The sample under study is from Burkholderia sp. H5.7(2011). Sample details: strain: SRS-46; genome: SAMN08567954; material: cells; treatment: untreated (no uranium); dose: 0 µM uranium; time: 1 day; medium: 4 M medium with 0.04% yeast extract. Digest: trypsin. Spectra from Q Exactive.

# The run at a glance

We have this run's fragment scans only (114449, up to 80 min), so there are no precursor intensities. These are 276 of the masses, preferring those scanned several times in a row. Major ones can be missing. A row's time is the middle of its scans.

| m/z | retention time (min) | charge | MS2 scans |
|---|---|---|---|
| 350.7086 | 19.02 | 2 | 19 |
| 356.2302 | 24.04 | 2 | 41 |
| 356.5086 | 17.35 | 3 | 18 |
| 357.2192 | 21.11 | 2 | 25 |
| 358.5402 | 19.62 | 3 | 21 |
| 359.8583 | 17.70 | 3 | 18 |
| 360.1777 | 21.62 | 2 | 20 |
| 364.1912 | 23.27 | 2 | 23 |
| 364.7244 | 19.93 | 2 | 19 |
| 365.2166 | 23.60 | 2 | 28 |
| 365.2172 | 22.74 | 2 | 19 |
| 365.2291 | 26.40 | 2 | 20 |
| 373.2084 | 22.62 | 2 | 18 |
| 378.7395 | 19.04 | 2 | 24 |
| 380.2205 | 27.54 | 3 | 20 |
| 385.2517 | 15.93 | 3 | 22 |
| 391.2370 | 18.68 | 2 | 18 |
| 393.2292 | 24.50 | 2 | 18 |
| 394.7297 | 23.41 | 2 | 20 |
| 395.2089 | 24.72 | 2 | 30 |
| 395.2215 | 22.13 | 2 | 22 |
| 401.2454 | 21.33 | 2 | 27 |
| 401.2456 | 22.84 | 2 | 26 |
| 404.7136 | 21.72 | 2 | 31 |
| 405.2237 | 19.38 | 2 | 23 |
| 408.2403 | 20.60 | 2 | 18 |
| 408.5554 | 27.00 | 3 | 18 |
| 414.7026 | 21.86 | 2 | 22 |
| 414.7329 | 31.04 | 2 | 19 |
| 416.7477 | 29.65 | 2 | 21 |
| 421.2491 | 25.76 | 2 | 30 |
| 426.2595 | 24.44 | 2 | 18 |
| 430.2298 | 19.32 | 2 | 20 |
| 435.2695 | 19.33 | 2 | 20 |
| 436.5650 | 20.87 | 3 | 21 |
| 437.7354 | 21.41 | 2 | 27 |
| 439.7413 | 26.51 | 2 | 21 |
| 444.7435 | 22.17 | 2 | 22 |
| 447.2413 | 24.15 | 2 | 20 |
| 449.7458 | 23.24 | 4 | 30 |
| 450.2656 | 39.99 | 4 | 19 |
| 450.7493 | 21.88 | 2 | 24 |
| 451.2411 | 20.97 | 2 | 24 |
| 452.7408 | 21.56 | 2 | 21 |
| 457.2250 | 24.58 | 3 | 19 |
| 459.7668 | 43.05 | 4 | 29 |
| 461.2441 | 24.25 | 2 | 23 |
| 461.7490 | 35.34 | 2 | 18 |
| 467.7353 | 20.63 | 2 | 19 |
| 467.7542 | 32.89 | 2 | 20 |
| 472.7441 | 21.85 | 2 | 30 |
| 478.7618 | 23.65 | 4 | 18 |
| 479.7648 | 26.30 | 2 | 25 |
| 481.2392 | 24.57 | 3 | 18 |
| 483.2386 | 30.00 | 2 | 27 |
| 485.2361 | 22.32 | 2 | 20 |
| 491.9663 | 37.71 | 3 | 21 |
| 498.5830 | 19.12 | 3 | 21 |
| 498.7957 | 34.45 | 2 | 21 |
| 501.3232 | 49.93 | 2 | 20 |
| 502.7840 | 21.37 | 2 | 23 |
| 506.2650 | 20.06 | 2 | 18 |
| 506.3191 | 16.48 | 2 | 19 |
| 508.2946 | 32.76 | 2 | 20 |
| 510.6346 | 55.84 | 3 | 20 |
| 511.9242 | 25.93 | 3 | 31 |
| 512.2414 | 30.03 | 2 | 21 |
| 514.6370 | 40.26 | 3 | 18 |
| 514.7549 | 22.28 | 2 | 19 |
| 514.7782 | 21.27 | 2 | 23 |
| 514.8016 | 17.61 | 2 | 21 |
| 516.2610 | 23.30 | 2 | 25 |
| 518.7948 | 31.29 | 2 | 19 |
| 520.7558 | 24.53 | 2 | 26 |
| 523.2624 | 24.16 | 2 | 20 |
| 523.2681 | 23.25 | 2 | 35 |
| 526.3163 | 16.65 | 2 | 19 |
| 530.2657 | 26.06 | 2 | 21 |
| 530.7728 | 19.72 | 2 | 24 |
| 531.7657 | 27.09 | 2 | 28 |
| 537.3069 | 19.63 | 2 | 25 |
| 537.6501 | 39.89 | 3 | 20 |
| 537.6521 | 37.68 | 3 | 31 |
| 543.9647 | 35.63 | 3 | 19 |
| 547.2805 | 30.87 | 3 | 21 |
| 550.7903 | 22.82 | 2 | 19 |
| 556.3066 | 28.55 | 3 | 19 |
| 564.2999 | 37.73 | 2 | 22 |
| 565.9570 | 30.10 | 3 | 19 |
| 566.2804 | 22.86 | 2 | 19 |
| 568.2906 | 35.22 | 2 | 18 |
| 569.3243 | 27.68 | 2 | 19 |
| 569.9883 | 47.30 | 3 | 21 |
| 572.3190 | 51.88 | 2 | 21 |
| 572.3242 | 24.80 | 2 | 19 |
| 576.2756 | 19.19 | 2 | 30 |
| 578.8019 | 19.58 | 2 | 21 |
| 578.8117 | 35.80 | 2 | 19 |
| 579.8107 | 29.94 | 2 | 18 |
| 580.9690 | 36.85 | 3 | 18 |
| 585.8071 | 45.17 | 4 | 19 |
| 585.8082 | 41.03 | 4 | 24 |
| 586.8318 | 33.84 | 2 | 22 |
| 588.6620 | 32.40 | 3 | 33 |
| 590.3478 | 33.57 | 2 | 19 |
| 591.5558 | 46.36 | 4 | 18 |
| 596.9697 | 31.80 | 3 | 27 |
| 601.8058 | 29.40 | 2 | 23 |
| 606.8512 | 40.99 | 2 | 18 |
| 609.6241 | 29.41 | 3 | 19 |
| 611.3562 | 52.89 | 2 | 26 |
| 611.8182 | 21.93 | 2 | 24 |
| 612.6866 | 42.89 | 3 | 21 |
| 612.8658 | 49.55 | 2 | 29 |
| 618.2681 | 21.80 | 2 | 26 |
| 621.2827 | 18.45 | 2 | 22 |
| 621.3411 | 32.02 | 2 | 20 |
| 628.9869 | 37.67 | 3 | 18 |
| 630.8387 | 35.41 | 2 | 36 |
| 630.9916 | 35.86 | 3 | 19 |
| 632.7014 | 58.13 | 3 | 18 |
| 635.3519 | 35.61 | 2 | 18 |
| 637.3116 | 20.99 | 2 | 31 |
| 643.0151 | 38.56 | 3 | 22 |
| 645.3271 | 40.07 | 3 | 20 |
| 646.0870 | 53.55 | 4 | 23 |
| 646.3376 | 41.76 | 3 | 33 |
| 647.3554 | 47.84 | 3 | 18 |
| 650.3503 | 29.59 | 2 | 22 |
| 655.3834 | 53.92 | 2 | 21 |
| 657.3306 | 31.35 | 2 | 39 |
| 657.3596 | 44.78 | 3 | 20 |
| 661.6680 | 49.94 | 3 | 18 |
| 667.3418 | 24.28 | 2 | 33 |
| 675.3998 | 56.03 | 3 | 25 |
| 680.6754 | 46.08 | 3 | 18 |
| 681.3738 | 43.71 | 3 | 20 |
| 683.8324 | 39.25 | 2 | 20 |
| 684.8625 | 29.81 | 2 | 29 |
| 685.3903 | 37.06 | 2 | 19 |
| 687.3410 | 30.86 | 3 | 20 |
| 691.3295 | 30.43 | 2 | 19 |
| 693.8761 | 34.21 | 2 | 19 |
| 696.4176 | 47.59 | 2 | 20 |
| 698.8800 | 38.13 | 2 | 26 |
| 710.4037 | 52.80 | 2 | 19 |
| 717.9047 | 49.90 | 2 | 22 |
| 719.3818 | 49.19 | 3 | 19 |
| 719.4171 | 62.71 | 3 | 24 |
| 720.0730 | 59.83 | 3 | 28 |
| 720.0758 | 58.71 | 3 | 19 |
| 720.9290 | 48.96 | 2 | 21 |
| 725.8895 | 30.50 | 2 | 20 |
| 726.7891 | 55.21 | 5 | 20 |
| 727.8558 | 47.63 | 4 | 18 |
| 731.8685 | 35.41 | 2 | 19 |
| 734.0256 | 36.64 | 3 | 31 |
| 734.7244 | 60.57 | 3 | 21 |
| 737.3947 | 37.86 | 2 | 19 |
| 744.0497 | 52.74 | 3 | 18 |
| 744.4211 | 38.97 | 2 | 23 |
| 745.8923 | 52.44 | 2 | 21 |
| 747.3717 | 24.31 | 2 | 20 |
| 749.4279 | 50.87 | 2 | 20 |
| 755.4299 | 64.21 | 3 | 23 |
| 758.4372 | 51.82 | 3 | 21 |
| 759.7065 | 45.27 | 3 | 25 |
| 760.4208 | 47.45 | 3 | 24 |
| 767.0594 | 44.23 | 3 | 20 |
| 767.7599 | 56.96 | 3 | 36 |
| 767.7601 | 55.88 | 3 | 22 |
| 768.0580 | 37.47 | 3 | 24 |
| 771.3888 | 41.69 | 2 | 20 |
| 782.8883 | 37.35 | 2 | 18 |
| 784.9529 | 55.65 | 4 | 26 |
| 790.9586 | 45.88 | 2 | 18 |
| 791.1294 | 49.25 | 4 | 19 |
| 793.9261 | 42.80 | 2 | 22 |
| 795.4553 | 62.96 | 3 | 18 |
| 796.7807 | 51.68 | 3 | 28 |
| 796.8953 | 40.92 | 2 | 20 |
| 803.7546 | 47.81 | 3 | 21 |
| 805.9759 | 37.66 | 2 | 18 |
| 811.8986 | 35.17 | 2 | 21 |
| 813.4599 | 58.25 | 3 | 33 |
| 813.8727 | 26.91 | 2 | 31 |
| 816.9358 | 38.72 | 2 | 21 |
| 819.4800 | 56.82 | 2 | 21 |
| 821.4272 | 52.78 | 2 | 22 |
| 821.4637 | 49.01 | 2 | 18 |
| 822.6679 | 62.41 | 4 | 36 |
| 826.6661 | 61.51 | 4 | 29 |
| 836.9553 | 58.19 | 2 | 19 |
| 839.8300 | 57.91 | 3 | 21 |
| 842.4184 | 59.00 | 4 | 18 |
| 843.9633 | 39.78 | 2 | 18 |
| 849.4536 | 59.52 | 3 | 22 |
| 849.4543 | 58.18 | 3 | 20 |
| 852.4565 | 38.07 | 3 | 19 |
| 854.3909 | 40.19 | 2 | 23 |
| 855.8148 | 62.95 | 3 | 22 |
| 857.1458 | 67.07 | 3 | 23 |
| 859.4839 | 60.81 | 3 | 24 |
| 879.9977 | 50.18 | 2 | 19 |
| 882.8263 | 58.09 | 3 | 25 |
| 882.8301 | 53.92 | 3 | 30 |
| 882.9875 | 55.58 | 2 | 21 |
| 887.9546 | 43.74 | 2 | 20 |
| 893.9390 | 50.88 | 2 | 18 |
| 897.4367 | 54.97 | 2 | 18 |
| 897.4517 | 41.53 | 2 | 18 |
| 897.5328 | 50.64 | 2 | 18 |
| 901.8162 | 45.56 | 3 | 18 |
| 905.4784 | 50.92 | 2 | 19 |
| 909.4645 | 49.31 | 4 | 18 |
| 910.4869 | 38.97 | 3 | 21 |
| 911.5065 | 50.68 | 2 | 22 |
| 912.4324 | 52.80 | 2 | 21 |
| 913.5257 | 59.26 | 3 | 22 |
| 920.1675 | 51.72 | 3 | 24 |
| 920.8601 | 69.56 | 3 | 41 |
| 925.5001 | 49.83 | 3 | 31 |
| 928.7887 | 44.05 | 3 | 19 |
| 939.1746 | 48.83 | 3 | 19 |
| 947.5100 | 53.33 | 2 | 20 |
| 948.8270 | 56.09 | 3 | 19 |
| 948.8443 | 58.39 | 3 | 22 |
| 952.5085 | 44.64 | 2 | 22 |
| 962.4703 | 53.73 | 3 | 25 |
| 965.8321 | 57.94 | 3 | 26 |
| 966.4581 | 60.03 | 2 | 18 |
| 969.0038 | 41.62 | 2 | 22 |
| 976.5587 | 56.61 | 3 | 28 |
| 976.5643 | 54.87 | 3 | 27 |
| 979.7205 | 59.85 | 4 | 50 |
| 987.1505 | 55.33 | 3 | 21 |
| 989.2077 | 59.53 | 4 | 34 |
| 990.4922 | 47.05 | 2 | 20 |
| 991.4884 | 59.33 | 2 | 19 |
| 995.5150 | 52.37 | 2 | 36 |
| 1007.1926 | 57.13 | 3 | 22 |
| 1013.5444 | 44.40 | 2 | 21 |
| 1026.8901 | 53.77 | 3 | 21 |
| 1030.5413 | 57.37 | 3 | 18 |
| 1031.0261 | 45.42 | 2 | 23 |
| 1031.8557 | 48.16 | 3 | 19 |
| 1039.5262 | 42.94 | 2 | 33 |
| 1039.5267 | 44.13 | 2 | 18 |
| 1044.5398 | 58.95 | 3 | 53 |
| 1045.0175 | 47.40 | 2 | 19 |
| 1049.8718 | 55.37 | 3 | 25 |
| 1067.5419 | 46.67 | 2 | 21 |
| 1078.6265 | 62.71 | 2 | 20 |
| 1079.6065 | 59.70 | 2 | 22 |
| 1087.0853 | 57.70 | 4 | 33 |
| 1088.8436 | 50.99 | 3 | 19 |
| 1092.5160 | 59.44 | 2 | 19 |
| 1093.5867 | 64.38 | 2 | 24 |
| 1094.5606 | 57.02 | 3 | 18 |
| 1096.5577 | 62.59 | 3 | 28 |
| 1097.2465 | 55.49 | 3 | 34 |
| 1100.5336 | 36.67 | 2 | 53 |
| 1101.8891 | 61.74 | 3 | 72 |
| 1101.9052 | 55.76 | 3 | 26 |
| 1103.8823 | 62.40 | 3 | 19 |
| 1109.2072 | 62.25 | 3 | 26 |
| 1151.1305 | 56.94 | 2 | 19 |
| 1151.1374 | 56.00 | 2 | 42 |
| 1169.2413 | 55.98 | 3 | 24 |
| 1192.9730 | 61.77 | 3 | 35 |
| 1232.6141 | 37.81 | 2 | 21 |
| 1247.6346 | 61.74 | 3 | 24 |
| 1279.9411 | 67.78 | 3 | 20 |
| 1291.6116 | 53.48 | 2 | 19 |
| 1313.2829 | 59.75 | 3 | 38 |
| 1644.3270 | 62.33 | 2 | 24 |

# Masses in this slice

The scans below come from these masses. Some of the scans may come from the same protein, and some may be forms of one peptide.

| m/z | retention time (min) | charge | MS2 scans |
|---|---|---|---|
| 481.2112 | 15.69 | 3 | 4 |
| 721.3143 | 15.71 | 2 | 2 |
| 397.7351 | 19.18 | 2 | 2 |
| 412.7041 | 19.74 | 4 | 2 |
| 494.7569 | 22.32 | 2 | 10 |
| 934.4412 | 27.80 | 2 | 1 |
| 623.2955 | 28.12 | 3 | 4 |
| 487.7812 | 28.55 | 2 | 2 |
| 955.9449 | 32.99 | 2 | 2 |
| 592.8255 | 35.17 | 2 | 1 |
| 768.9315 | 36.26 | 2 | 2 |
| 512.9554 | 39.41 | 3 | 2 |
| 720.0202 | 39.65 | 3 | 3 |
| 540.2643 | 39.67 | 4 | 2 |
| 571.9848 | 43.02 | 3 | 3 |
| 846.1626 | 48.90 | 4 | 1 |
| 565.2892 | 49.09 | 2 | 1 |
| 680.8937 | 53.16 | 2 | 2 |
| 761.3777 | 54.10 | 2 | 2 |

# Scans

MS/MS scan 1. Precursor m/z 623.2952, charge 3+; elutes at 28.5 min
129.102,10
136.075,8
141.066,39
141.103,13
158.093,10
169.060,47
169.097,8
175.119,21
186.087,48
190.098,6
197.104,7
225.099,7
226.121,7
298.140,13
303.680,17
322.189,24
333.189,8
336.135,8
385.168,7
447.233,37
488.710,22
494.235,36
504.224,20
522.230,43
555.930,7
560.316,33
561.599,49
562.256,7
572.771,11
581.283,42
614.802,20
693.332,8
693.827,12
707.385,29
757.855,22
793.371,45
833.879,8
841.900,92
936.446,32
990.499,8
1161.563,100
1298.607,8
Assigned peaks:
175.12 → y1 +R
333.19 → y3 +SA
447.23 → y4 +N
560.32 → y5 +I
707.39 → y6 +F
936.45 → y8 +ND
1161.56 → y10 +PQ
581.28 → y10 2+
693.33 → y12 2+ +SH
757.86 → y13 2+ +E
793.37 → y14 2+ +A
841.90 → y15 2+ +P
561.60 → y15 3+
186.09 → b2 +AN
572.77 → y10-NH3 2+
169.06 → b2-NH3
158.09 → a2
141.10 → PA-CO internal
169.10 → PA internal
197.10 → SH-CO internal
225.10 → SH internal
226.12 → PQ internal
298.14 → PAE internal
522.23 → PAESH internal
ID: ANPAESHPQNDFINSAR, near certain

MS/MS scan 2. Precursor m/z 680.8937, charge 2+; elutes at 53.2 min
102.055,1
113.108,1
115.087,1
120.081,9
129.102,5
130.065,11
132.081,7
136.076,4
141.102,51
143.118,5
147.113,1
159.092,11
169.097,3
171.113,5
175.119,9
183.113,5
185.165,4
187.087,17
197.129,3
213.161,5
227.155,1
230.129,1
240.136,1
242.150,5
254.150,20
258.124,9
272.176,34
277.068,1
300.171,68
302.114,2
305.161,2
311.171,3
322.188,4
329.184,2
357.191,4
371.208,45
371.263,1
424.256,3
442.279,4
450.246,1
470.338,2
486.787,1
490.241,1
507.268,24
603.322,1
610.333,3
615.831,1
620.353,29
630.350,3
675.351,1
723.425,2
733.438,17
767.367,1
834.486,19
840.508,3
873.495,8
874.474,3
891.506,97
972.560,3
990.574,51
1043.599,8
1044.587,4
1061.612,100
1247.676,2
Assigned peaks:
175.12 → y1 +R
322.19 → y2 +F
450.25 → y3 +Q
507.27 → y4 +G
620.35 → y5 +L
733.44 → y6 +I
834.49 → y7 +T
891.51 → y8 +G
990.57 → y9 +V
1061.61 → y10 +A
300.17 → b2 +LW
371.21 → b3 +A
305.16 → y2-NH3
490.24 → y4-NH3
603.32 → y5-NH3
873.50 → y8-H2O
874.47 → y8-NH3
972.56 → y9-H2O
486.79 → y9-H2O 2+
1043.60 → y10-H2O
1044.59 → y10-NH3
615.83 → y11-NH3 2+
610.33 → b6-H2O
723.43 → b7-H2O
272.18 → a2
143.12 → AV-CO internal
171.11 → AV internal
230.13 → WA-CO internal
258.12 → WA internal
329.18 → AVGT internal
357.19 → WAV internal
120.08 → Imm-F
159.09 → Imm-W
ID: LWAVGTILGQFR, near certain

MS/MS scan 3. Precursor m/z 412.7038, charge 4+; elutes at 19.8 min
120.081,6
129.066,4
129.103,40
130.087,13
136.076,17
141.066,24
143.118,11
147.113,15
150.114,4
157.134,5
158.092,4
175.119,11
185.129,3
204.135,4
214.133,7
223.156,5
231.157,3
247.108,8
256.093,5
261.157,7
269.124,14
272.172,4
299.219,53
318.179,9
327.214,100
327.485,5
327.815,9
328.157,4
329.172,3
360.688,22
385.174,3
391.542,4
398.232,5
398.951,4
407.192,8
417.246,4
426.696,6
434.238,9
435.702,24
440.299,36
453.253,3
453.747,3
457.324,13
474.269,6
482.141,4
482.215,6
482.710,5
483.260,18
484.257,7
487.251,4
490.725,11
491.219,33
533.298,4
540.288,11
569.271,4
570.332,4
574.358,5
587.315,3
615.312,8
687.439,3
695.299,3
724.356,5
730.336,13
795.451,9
Assigned peaks: none
ID: no reliable match

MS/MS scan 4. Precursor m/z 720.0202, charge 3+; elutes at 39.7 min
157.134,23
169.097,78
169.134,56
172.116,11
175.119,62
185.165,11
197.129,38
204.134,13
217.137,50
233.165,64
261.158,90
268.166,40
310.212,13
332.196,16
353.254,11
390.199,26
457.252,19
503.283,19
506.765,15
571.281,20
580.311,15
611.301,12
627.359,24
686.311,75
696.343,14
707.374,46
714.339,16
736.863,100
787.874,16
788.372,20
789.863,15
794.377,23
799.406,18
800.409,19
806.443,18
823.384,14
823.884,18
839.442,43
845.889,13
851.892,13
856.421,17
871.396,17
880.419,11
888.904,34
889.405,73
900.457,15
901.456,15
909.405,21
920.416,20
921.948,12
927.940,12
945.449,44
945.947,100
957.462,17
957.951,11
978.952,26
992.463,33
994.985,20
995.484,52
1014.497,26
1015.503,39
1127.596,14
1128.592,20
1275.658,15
Assigned peaks:
175.12 → y1 +R
580.31 → y4 +YIE
856.42 → y6 +FE
506.77 → y7 2+ +R
736.86 → y11 2+
794.38 → y12 2+ +D
851.89 → y13 2+ +D
909.41 → y14 2+ +D
571.28 → b5
686.31 → b6 +D
920.42 → b8 +FS
789.86 → b13 2+
871.40 → b14 2+ +Y
927.94 → b15 2+ +I
992.46 → b16 2+ +E
611.30 → y9-NH3 2+
157.13 → a2
714.34 → p-NH3 3+
ID: ALRDDDFSPERFEYIER, very likely

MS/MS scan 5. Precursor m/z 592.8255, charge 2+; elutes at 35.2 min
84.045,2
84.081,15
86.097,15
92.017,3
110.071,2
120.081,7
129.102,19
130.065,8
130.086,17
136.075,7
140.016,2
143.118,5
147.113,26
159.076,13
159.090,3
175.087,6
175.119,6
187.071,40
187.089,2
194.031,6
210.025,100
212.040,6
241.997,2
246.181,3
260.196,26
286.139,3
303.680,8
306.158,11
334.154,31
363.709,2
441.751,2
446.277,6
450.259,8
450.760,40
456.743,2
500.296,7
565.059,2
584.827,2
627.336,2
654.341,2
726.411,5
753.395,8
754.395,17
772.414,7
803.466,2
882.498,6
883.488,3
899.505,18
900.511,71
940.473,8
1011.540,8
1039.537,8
Assigned peaks:
147.11 → y1 +K
246.18 → y2 +V
899.51 → y7
450.26 → y7 2+
187.07 → b2 +DA
286.14 → b3 +V
753.40 → b7
129.10 → y1-H2O
130.09 → y1-NH3
441.75 → y7-NH3 2+
159.08 → a2
84.08 → Imm-K-NH3
159.09 → Imm-W
ID: DAVPVRDWVK, near certain

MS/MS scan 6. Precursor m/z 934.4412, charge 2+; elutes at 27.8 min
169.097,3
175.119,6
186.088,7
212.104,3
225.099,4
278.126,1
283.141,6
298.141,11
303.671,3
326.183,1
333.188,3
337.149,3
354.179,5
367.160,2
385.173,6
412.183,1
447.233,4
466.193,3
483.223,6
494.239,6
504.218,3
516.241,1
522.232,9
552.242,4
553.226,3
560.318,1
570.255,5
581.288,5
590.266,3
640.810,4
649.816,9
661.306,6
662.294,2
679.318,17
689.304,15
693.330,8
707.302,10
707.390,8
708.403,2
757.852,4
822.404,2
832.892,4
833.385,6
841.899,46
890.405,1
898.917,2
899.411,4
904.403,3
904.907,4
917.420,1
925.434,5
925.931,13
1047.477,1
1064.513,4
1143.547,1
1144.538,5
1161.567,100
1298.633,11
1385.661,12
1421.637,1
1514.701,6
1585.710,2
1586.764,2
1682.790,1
Same neutral mass as scan 1, in a different charge state. The peaks in common include scan 1's y4, y5, y6, y10, y10 2+, y12 2+, y13 2+ and y15 2+.
Assigned peaks:
175.12 → y1 +R
333.19 → y3 +SA
447.23 → y4 +N
560.32 → y5 +I
707.39 → y6 +F
822.40 → y7 +D
1064.51 → y9 +QN
1161.57 → y10 +P
581.29 → y10 2+
1298.63 → y11 +H
649.82 → y11 2+
1385.66 → y12 +S
693.33 → y12 2+
1514.70 → y13 +E
757.85 → y13 2+
1585.71 → y14 +A
1682.79 → y15 +P
841.90 → y15 2+
898.92 → y16 2+ +N
186.09 → b2 +AN
283.14 → b3 +P
354.18 → b4 +A
483.22 → b5 +E
570.26 → b6 +S
707.30 → b7 +H
1421.64 → b13
1047.48 → y9-NH3
1143.55 → y10-H2O
1144.54 → y10-NH3
640.81 → y11-H2O 2+
832.89 → y15-H2O 2+
833.39 → y15-NH3 2+
890.41 → y16-NH3 2+
337.15 → b4-NH3
466.19 → b5-NH3
552.24 → b6-H2O
553.23 → b6-NH3
689.30 → b7-H2O
326.18 → a4
679.32 → a7
925.43 → p-H2O 2+
925.93 → p-NH3 2+
169.10 → PA internal
212.10 → NP internal
225.10 → SH internal
298.14 → PAE internal
385.17 → PAES internal
412.18 → NPAE internal
522.23 → PAESH internal
899.41 → y16 2+ isotope
ID: ANPAESHPQNDFINSAR, near certain

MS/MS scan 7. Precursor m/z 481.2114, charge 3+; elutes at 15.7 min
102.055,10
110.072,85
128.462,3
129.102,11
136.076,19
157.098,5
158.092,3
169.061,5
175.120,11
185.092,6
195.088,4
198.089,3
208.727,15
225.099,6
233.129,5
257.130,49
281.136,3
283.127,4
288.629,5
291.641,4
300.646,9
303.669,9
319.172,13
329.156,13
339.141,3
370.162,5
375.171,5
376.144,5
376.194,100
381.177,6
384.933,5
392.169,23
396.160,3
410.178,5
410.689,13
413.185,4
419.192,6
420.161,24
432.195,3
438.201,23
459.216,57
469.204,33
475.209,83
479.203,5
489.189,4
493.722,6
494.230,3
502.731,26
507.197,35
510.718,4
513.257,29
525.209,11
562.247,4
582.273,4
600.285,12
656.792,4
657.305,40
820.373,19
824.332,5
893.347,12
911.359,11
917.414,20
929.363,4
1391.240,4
Assigned peaks:
175.12 → y1 +R
319.17 → y3 +GS
376.19 → y4 +G
513.26 → y5 +H
257.13 → y5 2+
600.29 → y6 +S
300.65 → y6 2+
657.31 → y7 +G
329.16 → y7 2+
820.37 → y8 +Y
410.69 → y8 2+
917.41 → y9 +P
459.22 → y9 2+
502.73 → y10 2+ +S
419.19 → y13 3+ +GGH
656.79 → y14 2+ +G
438.20 → y14 3+
525.21 → b6
158.09 → y1-NH3
582.27 → y6-H2O
291.64 → y6-H2O 2+
493.72 → y10-H2O 2+
169.06 → b2-H2O
420.16 → b5-H2O
507.20 → b6-H2O
824.33 → b9-H2O
911.36 → b10-H2O
102.06 → a1
475.21 → p-H2O 3+
157.10 → SP-CO internal
185.09 → SP internal
195.09 → GH internal
225.10 → HS internal
339.14 → GGHS internal
110.07 → Imm-H
136.08 → Imm-Y
ID: EGGGHSPYGSHGGSR, near certain

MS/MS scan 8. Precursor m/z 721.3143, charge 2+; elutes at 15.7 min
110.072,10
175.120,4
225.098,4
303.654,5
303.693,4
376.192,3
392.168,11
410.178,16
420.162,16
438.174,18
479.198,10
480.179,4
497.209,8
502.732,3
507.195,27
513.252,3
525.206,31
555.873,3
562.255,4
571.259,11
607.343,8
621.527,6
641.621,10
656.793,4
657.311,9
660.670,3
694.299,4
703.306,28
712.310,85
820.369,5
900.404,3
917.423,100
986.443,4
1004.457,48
Same neutral mass as scan 7, in a different charge state and at about the same time. Recurring here: scan 7's y1, y4, y5, y7, y8, y9, y10 2+ and y14 2+.
Assigned peaks:
175.12 → y1 +R
376.19 → y4 +GGS
513.25 → y5 +H
657.31 → y7 +GS
820.37 → y8 +Y
917.42 → y9 +P
1004.46 → y10 +S
502.73 → y10 2+
571.26 → y11 2+ +H
656.79 → y14 2+ +GGG
438.17 → b5
525.21 → b6 +S
900.40 → y9-NH3
986.44 → y10-H2O
562.26 → y11-H2O 2+
420.16 → b5-H2O
507.20 → b6-H2O
410.18 → a5
497.21 → a6
712.31 → p-H2O 2+
225.10 → HS internal
110.07 → Imm-H
ID: EGGGHSPYGSHGGSR, near certain

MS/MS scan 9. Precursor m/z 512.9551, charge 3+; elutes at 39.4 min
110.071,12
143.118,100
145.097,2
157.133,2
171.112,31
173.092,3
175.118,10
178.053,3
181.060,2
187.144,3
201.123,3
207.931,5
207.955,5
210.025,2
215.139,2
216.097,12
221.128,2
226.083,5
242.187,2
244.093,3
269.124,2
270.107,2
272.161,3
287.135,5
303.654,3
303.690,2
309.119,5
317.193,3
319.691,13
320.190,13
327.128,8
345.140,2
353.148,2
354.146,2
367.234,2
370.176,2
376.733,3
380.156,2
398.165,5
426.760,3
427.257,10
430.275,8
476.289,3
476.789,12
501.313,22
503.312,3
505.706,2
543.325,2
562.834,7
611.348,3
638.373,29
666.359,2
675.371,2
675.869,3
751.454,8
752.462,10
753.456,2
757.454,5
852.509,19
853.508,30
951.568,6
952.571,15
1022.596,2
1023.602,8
Assigned peaks:
175.12 → y1 +R
317.19 → y3 +AA
430.28 → y4 +L
501.31 → y5 +A
638.37 → y6 +H
319.69 → y6 2+
751.45 → y7 +I
852.51 → y8 +T
426.76 → y8 2+
951.57 → y9 +V
476.29 → y9 2+
1022.60 → y10 +A
171.11 → b2 +GL
143.12 → a2
272.16 → a3
145.10 → TA-CO internal
173.09 → TA internal
187.14 → TI-CO internal
201.12 → VT internal
215.14 → TI internal
216.10 → NT internal
226.08 → EN-H2O internal
244.09 → EN internal
269.12 → NTA-H2O internal
287.14 → NTA internal
327.13 → ENT-H2O internal
345.14 → ENT internal
110.07 → Imm-H
ID: GLENTAVTIHALAAR, near certain

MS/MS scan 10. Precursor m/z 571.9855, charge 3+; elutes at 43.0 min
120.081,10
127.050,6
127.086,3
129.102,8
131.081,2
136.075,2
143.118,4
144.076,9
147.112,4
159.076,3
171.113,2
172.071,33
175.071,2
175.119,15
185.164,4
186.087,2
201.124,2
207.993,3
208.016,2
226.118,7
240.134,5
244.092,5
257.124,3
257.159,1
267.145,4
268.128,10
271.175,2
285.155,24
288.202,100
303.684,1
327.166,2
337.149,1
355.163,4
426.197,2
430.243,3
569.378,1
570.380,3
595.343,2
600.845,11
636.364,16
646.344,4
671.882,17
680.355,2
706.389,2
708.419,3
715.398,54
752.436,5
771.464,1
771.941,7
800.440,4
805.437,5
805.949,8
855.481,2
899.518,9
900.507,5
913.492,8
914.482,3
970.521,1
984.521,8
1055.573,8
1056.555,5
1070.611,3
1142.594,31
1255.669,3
Assigned peaks:
175.12 → y1 +R
288.20 → y2 +I
600.85 → y10 2+
636.36 → y11 2+ +A
671.88 → y12 2+ +A
715.40 → y13 2+ +S
771.94 → y14 2+ +L
172.07 → b2 +NG
285.16 → b3 +L
271.18 → y2-NH3
752.44 → y6-NH3
706.39 → y13-H2O 2+
267.15 → b3-H2O
268.13 → b3-NH3
355.16 → b4-NH3
426.20 → b5-NH3
144.08 → a2
257.16 → a3
131.08 → SA-CO internal
143.12 → GL-CO internal
159.08 → SA internal
171.11 → GL internal
186.09 → GQ internal
201.12 → LS internal
257.12 → AGQ internal
120.08 → Imm-F
ID: NGLSAAGQVFPLRDIR, near certain

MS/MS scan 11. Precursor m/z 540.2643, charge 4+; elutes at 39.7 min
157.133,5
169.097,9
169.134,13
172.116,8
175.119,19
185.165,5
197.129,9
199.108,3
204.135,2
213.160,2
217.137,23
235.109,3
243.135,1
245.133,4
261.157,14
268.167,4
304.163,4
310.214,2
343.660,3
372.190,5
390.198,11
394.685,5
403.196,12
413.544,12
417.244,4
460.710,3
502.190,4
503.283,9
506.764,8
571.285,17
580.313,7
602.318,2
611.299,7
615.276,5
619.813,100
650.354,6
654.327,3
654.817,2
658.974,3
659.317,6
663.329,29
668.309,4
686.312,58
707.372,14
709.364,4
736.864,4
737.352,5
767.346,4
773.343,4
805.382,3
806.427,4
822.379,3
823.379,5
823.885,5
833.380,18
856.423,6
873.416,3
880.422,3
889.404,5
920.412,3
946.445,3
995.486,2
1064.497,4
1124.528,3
The same neutral mass as scan 4, at another charge and at about the same time. Shared peaks include scan 4's b5, b6, b8, y1, y4, y6, y7 2+ and y11 2+.
Assigned peaks:
175.12 → y1 +R
304.16 → y2 +E
417.24 → y3 +I
580.31 → y4 +Y
856.42 → y6 +FE
506.76 → y7 2+ +R
619.81 → y9 2+ +PE
413.54 → y9 3+
663.33 → y10 2+ +S
736.86 → y11 2+ +F
571.29 → b5
686.31 → b6 +D
343.66 → b6 2+
833.38 → b7 +F
920.41 → b8 +S
460.71 → b8 2+
611.30 → y9-NH3 2+
654.33 → y10-H2O 2+
654.82 → y10-NH3 2+
157.13 → a2
805.38 → a7
235.11 → FS internal
243.14 → IE internal
502.19 → RDDD internal
659.32 → PERFE internal
822.38 → PERFEY internal
ID: ALRDDDFSPERFEYIER, near certain

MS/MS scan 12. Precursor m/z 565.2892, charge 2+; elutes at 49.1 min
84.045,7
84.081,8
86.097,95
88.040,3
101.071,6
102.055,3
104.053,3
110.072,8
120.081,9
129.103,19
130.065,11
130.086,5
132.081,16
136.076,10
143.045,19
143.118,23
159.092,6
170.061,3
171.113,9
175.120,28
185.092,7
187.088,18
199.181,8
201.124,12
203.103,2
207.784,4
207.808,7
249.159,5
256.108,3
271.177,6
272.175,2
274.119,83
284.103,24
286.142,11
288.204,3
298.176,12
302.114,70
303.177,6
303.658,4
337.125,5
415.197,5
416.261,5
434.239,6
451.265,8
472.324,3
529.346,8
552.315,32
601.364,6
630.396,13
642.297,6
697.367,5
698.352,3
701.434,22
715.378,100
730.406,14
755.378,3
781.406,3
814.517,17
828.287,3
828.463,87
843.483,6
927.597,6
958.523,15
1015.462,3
Assigned peaks:
175.12 → y1 +R
288.20 → y2 +L
451.27 → y3 +Y
552.32 → y4 +T
715.38 → y5 +Y
828.46 → y6 +L
302.11 → b2 +DW
415.20 → b3 +L
271.18 → y2-NH3
434.24 → y3-NH3
697.37 → y5-H2O
698.35 → y5-NH3
284.10 → b2-H2O
88.04 → a1
274.12 → a2
86.10 → Imm-L/I
136.08 → Imm-Y
159.09 → Imm-W
ID: DWLYTYLR, near certain
Apparently also in the isolation window: GIDIEELLAR/2 at m/z 564.82, with b2 171.11, b3 286.14, y4 472.32, y5 601.36, y6 730.41, y8 958.52

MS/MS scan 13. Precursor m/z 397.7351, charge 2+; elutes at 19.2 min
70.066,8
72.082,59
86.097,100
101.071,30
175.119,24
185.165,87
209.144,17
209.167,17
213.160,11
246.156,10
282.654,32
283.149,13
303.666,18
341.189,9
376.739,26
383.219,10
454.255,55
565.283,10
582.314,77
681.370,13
Assigned peaks:
175.12 → y1 +R
246.16 → y2 +A
383.22 → y3 +H
454.26 → y4 +A
582.31 → y5 +Q
681.37 → y6 +V
341.19 → y6 2+
213.16 → b2 +LV
565.28 → y5-NH3
283.15 → y5-NH3 2+
185.17 → a2
72.08 → Imm-V
86.10 → Imm-L/I
101.07 → Imm-Q
ID: LVQAHAR, very likely

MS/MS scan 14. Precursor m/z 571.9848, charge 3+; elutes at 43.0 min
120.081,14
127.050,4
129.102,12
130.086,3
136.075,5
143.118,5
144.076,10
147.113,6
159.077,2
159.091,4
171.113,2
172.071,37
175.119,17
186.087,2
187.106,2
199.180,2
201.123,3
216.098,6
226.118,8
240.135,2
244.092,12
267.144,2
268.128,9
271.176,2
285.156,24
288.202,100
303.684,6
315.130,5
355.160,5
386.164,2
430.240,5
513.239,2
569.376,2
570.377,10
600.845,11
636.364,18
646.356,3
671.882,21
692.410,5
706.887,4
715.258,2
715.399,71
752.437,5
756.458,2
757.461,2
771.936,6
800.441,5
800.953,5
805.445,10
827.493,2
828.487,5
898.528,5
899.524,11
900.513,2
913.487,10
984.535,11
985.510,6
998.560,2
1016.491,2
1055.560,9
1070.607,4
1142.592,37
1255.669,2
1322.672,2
Same precursor as scan 10 and at about the same time. Shared peaks include that scan's b3, y1, y2, y10 2+, y11 2+, y12 2+, y13 2+ and y14 2+.
Assigned peaks:
175.12 → y1 +R
288.20 → y2 +I
600.85 → y10 2+
636.36 → y11 2+ +A
671.88 → y12 2+ +A
715.40 → y13 2+ +S
771.94 → y14 2+ +L
172.07 → b2 +NG
285.16 → b3 +L
271.18 → y2-NH3
752.44 → y6-NH3
898.53 → y7-H2O
706.89 → y13-NH3 2+
267.14 → b3-H2O
268.13 → b3-NH3
355.16 → b4-NH3
144.08 → a2
143.12 → GL-CO internal
159.08 → SA internal
171.11 → GL internal
186.09 → GQ internal
201.12 → LS internal
120.08 → Imm-F
ID: NGLSAAGQVFPLRDIR, near certain

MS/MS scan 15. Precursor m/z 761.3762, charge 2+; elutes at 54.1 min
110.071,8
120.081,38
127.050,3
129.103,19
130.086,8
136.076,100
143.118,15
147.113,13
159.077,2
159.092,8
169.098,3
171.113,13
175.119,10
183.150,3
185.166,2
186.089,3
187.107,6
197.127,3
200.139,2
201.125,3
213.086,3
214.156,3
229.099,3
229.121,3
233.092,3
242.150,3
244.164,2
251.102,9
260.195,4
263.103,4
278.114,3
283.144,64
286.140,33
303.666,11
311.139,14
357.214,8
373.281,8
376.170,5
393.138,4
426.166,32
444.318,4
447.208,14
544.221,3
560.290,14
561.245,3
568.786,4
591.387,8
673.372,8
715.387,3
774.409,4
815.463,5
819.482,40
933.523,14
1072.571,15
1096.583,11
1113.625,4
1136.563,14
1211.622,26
Assigned peaks:
147.11 → y1 +K
260.20 → y2 +L
373.28 → y3 +L
444.32 → y4 +A
591.39 → y5 +F
819.48 → y7 +PM
933.52 → y8 +N
1096.58 → y9 +Y
1211.62 → y10 +D
311.14 → b2 +YF
426.17 → b3 +D
129.10 → y1-H2O
130.09 → y1-NH3
283.14 → a2
229.10 → PM internal
263.10 → FD internal
278.11 → YN internal
376.17 → PMF internal
393.14 → DYN internal
447.21 → PMFA internal
560.29 → PMFAL internal
673.37 → PMFALL internal
120.08 → Imm-F
136.08 → Imm-Y
ID: YFDYNPMFALLK, near certain

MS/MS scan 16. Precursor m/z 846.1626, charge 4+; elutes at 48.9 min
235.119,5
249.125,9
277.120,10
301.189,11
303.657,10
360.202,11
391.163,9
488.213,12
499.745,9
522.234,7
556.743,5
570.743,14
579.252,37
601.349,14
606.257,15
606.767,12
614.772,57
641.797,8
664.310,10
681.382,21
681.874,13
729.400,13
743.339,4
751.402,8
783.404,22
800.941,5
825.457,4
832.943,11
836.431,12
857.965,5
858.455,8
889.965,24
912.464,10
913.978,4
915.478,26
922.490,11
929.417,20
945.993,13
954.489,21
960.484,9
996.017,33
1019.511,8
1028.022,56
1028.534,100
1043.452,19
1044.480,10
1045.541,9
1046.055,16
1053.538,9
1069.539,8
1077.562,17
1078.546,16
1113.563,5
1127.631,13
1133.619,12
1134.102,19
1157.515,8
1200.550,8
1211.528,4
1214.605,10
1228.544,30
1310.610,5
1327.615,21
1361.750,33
Assigned peaks:
360.20 → y3 +GQR
601.35 → y5 +LQ
729.40 → y6 +Q
915.48 → y7 +W
1127.63 → y9 +VL
1361.75 → y11 +PH
681.38 → y11 2+
783.40 → y13 2+ +GM(+15.99)
832.94 → y14 2+ +V
889.97 → y15 2+ +N
954.49 → y16 2+ +E
1028.02 → y17 2+ +F
1077.56 → y18 2+ +V
488.21 → b4
743.34 → b7 +PTG
929.42 → b8 +W
1043.45 → b9 +N
522.23 → b9 2+
1157.52 → b10 +N
579.25 → b10 2+
1228.54 → b11 +A
614.77 → b11 2+
1327.62 → b12 +V
664.31 → b12 2+
800.94 → y14-CH4SO 2+
857.97 → y15-CH4SO 2+
922.49 → y16-CH4SO 2+
996.02 → y17-CH4SO 2+
1019.51 → y17-NH3 2+
570.74 → b10-NH3 2+
1211.53 → b11-NH3
606.26 → b11-NH3 2+
1200.55 → a11
235.12 → PH internal
249.13 → FE-CO internal
277.12 → FE internal
391.16 → FEN internal
ID: DDTRPTGWNNAVFENVGM(+15.99)PHVLWQLQGQR, near certain

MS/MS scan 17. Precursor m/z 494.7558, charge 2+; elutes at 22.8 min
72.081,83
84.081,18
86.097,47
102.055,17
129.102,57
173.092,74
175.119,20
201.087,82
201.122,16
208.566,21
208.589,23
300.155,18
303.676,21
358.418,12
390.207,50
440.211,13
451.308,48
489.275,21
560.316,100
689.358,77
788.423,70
Assigned peaks:
175.12 → y1 +R
390.21 → y4 +SAG
489.28 → y5 +V
560.32 → y6 +A
689.36 → y7 +E
788.42 → y8 +V
201.09 → b2 +AE
300.16 → b3 +V
173.09 → a2
72.08 → Imm-V
102.06 → Imm-E
ID: AEVEAVSAGR, near certain

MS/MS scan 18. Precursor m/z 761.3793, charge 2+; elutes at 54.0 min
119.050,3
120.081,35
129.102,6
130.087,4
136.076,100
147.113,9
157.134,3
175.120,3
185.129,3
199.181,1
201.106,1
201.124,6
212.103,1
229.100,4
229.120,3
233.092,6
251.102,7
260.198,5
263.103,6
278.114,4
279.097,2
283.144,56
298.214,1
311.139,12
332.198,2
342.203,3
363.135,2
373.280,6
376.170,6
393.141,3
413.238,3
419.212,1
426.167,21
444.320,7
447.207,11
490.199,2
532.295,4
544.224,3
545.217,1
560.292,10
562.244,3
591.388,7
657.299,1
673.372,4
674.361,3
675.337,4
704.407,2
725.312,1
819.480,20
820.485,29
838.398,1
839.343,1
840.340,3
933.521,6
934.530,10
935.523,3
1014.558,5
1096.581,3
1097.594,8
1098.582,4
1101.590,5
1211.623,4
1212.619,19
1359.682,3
The same precursor as scan 15 and at about the same time. The peaks in common include that scan's y2, y3, y4, y5, y7, y8, y9 and y10.
Assigned peaks:
147.11 → y1 +K
260.20 → y2 +L
373.28 → y3 +L
444.32 → y4 +A
591.39 → y5 +F
819.48 → y7 +PM
933.52 → y8 +N
1096.58 → y9 +Y
1211.62 → y10 +D
311.14 → b2 +YF
426.17 → b3 +D
129.10 → y1-H2O
130.09 → y1-NH3
283.14 → a2
157.13 → AL-CO internal
185.13 → AL internal
201.11 → PM-CO internal
212.10 → NP internal
229.10 → PM internal
251.10 → DY-CO internal
263.10 → FD internal
278.11 → YN internal
279.10 → DY internal
298.21 → ALL internal
332.20 → FAL internal
376.17 → PMF internal
393.14 → DYN internal
447.21 → PMFA internal
560.29 → PMFAL internal
673.37 → PMFALL internal
120.08 → Imm-F
136.08 → Imm-Y
ID: YFDYNPMFALLK, near certain

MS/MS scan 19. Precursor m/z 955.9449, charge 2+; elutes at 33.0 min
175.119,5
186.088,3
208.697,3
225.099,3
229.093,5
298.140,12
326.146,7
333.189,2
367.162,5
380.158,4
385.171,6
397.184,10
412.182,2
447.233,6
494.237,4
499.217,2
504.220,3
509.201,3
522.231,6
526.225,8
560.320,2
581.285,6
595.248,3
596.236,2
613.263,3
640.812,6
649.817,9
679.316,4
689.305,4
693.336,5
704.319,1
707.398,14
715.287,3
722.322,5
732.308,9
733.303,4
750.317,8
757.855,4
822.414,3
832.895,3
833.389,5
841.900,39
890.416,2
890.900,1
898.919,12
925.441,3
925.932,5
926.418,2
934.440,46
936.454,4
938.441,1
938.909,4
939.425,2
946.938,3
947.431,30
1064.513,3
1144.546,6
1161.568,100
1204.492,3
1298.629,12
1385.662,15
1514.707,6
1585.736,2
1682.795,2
Against scan 6, this peptide measures about 43.01 Da heavier. Shared peaks include scan 6's y12, y12 2+, y13, y13 2+, y14, y15, y15 2+ and y16 2+. Shifted by that mass: that scan's b2 to 229.09, b3 to 326.15, b4 to 397.18, b5 to 526.23, b6 to 613.26.
Assigned peaks:
175.12 → y1 +R
333.19 → y3 +SA
447.23 → y4 +N
560.32 → y5 +I
822.41 → y7 +DF
936.45 → y8 +N
1064.51 → y9 +Q
1161.57 → y10 +P
581.29 → y10 2+
1298.63 → y11 +H
649.82 → y11 2+
1385.66 → y12 +S
693.34 → y12 2+
1514.71 → y13 +E
757.86 → y13 2+
1585.74 → y14 +A
1682.80 → y15 +P
841.90 → y15 2+
898.92 → y16 2+ +N
229.09 → b2 +(+43.01)-AN
326.15 → b3 +P
397.18 → b4 +A
526.23 → b5 +E
613.26 → b6 +S
750.32 → b7 +H
1204.49 → b11
1144.55 → y10-NH3
640.81 → y11-H2O 2+
832.90 → y15-H2O 2+
833.39 → y15-NH3 2+
890.42 → y16-NH3 2+
380.16 → b4-NH3
509.20 → b5-NH3
595.25 → b6-H2O
596.24 → b6-NH3
732.31 → b7-H2O
722.32 → a7
946.94 → p-H2O 2+
947.43 → p-NH3 2+
225.10 → SH internal
298.14 → PAE internal
385.17 → PAES internal
412.18 → NPAE internal
522.23 → PAESH internal
ID: (+43.01)-ANPAESHPQNDFINSAR, likely

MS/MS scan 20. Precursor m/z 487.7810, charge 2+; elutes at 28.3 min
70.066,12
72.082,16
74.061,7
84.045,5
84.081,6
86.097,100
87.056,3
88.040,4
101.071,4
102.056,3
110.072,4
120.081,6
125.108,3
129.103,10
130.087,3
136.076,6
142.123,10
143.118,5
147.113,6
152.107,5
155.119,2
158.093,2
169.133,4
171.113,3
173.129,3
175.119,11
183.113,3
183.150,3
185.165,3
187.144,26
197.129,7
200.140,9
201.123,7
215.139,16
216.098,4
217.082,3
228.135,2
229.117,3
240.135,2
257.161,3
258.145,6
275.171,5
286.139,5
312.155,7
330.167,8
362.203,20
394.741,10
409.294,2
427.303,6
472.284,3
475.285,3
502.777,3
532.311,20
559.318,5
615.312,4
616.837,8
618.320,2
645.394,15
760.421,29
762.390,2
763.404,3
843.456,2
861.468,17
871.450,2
Assigned peaks:
147.11 → y1 +K
275.17 → y2 +Q
362.20 → y3 +S
475.29 → y4 +I
532.31 → y5 +G
645.39 → y6 +L
760.42 → y7 +D
861.47 → y8 +T
215.14 → b2 +LT
330.17 → b3 +D
129.10 → y1-H2O
130.09 → y1-NH3
257.16 → y2-H2O
258.15 → y2-NH3
843.46 → y8-H2O
197.13 → b2-H2O
312.16 → b3-H2O
187.14 → a2
143.12 → LG-CO internal
171.11 → LG internal
173.13 → IS-CO internal
183.11 → IS-H2O internal
201.12 → IS internal
216.10 → SQ internal
217.08 → TD internal
229.12 → DL internal
286.14 → DLG internal
74.06 → Imm-T
84.05 → Imm-Q-NH3
84.08 → Imm-K-NH3
86.10 → Imm-L/I
88.04 → Imm-D
101.07 → Imm-Q
ID: LTDLGISQK, near certain

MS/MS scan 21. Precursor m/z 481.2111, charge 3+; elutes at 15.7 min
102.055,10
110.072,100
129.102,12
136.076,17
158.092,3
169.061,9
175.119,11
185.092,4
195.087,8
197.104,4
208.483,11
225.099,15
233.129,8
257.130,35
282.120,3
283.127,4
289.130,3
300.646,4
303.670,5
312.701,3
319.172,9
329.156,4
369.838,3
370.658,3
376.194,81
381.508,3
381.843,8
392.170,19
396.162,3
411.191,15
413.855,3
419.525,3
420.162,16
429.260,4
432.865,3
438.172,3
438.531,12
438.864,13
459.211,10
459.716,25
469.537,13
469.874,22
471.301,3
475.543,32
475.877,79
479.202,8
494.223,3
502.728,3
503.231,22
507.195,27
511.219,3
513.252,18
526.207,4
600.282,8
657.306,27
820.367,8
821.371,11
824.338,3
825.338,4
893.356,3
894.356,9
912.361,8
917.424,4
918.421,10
Same precursor as scan 7 and at about the same time. Recurring here: that scan's y6, y6 2+, y7, y7 2+, y8, y9, y9 2+ and y10 2+.
Assigned peaks:
175.12 → y1 +R
319.17 → y3 +GS
376.19 → y4 +G
513.25 → y5 +H
257.13 → y5 2+
600.28 → y6 +S
300.65 → y6 2+
657.31 → y7 +G
329.16 → y7 2+
820.37 → y8 +Y
917.42 → y9 +P
459.21 → y9 2+
502.73 → y10 2+ +S
438.17 → b5
158.09 → y1-NH3
494.22 → y10-NH3 2+
169.06 → b2-H2O
420.16 → b5-H2O
507.20 → b6-H2O
824.34 → b9-H2O
102.06 → a1
185.09 → SP internal
195.09 → GH internal
197.10 → HS-CO internal
225.10 → HS internal
282.12 → GHS internal
110.07 → Imm-H
136.08 → Imm-Y
ID: EGGGHSPYGSHGGSR, near certain

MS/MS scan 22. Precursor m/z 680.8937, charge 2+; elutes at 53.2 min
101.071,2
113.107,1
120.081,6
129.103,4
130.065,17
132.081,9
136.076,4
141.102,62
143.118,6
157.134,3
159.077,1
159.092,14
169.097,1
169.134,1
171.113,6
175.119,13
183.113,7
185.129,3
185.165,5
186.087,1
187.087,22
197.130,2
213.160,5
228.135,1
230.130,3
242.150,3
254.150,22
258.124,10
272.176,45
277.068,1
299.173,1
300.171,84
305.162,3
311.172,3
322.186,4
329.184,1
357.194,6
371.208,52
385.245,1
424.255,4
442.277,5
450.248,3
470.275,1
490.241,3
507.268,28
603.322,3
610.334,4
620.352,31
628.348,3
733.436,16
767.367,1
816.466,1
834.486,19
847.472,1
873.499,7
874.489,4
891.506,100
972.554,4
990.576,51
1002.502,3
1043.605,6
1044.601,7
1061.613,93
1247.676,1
The same precursor as scan 2 and at about the same time. Recurring here: that scan's y3, y4, y5, y6, y7, y8, y9 and y10.
Assigned peaks:
175.12 → y1 +R
322.19 → y2 +F
450.25 → y3 +Q
507.27 → y4 +G
620.35 → y5 +L
733.44 → y6 +I
834.49 → y7 +T
891.51 → y8 +G
990.58 → y9 +V
1061.61 → y10 +A
300.17 → b2 +LW
371.21 → b3 +A
470.28 → b4 +V
628.35 → b6 +GT
305.16 → y2-NH3
490.24 → y4-NH3
603.32 → y5-NH3
873.50 → y8-H2O
1043.61 → y10-H2O
610.33 → b6-H2O
272.18 → a2
143.12 → AV-CO internal
159.08 → GT internal
171.11 → AV internal
186.09 → GQ internal
228.14 → AVG internal
230.13 → WA-CO internal
258.12 → WA internal
299.17 → LGQ internal
329.18 → AVGT internal
357.19 → WAV internal
385.25 → GTIL internal
101.07 → Imm-Q
120.08 → Imm-F
159.09 → Imm-W
1044.60 → y10-H2O isotope
ID: LWAVGTILGQFR, near certain

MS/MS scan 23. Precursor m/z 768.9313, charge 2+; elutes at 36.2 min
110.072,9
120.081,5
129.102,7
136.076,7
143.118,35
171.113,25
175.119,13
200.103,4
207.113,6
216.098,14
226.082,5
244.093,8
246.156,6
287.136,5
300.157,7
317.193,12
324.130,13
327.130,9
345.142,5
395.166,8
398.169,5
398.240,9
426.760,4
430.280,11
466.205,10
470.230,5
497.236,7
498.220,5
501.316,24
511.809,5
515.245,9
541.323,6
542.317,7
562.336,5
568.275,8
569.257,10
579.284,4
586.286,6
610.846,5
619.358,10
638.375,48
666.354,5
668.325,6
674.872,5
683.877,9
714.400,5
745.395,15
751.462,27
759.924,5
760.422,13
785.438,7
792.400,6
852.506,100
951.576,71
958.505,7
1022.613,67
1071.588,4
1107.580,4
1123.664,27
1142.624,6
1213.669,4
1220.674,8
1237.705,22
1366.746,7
Same neutral mass as scan 9, in a different charge state, but 3 min earlier. Shared peaks include that scan's y4, y5, y6, y7, y8, y8 2+, y9 and y10.
Assigned peaks:
175.12 → y1 +R
246.16 → y2 +A
317.19 → y3 +A
430.28 → y4 +L
501.32 → y5 +A
638.38 → y6 +H
751.46 → y7 +I
852.51 → y8 +T
426.76 → y8 2+
951.58 → y9 +V
1022.61 → y10 +A
511.81 → y10 2+
1123.66 → y11 +T
562.34 → y11 2+
1237.71 → y12 +N
619.36 → y12 2+
1366.75 → y13 +E
683.88 → y13 2+
171.11 → b2 +GL
300.16 → b3 +E
515.25 → b5 +NT
586.29 → b6 +A
1107.58 → b11
1220.67 → b12 +L
610.85 → b12 2+
674.87 → y13-H2O 2+
497.24 → b5-H2O
498.22 → b5-NH3
568.28 → b6-H2O
569.26 → b6-NH3
668.33 → b7-NH3
143.12 → a2
759.92 → p-H2O 2+
760.42 → p-NH3 2+
216.10 → NT internal
226.08 → EN-H2O internal
244.09 → EN internal
287.14 → NTA internal
327.13 → ENT-H2O internal
345.14 → ENT internal
110.07 → Imm-H
ID: GLENTAVTIHALAAR, near certain

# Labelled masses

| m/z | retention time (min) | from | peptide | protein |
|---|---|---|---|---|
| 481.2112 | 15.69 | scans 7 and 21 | EGGGHSPYGSHGGSR | hfq |
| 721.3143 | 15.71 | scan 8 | EGGGHSPYGSHGGSR | hfq |
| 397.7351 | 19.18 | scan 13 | LVQAHAR | FAD-dependent oxidoreductase (A0AAQ0JKJ3) |
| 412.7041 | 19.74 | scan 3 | unlabelled | - |
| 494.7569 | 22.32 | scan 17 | AEVEAVSAGR | FAD-dependent oxidoreductase (A0AAQ0JKJ3) |
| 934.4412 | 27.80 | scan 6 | ANPAESHPQNDFINSAR | hfq |
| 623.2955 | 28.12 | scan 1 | ANPAESHPQNDFINSAR | hfq |
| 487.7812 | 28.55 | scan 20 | LTDLGISQK | Cytochrome C1 family protein (A0AA89CGN8) |
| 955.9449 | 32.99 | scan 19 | (+43.01)-ANPAESHPQNDFINSAR (uncertain) | hfq, if the peptide is right |
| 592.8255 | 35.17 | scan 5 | DAVPVRDWVK | FAD-dependent oxidoreductase (A0AAQ0JKJ3) |
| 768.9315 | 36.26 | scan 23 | GLENTAVTIHALAAR | FAD-dependent oxidoreductase (A0AAQ0JKJ3) |
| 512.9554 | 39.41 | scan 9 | GLENTAVTIHALAAR | FAD-dependent oxidoreductase (A0AAQ0JKJ3) |
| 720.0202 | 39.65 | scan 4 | ALRDDDFSPERFEYIER | FAD-dependent oxidoreductase (A0AAQ0JKJ3) |
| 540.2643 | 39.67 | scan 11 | ALRDDDFSPERFEYIER | FAD-dependent oxidoreductase (A0AAQ0JKJ3) |
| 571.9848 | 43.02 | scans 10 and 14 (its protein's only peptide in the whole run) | NGLSAAGQVFPLRDIR | QacE (A0AB74CZL3) (rests on one peptide) |
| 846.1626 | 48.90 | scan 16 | DDTRPTGWNNAVFENVGM(+15.99)PHVLWQLQGQR | Cytochrome C1 family protein (A0AA89CGN8) |
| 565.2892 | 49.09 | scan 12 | DWLYTYLR | Cytochrome C1 family protein (A0AA89CGN8) |
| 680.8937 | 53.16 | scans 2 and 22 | LWAVGTILGQFR | FAD-dependent oxidoreductase (A0AAQ0JKJ3) |
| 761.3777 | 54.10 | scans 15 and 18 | YFDYNPMFALLK | FAD-dependent oxidoreductase (A0AAQ0JKJ3) |

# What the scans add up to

- Scans 1, 6, 7, 8 and 21: 2 peptides of RNA-binding protein Hfq (hfq, A0A103ZTS9, Burkholderia cepacia). These scans cover residues 2-18 and 93-107 of its 193 residues. Scan 19 may belong here too.
- Scans 2, 4, 5, 9, 11, 13, 15, 17, 18, 22 and 23: 7 peptides of FAD-dependent oxidoreductase (DPR02_10520, A0AAQ0JKJ3, Burkholderia cepacia). These scans cover residues 304-313, 346-360, 364-380, 412-430, 469-478 and 543-554 of its 566 residues.
- Scans 12, 16 and 20: 3 peptides of Cytochrome C1 family protein (DM43_6191, A0AA89CGN8, Burkholderia cepacia). These scans cover residues 70-78, 125-132 and 137-165 of its 252 residues.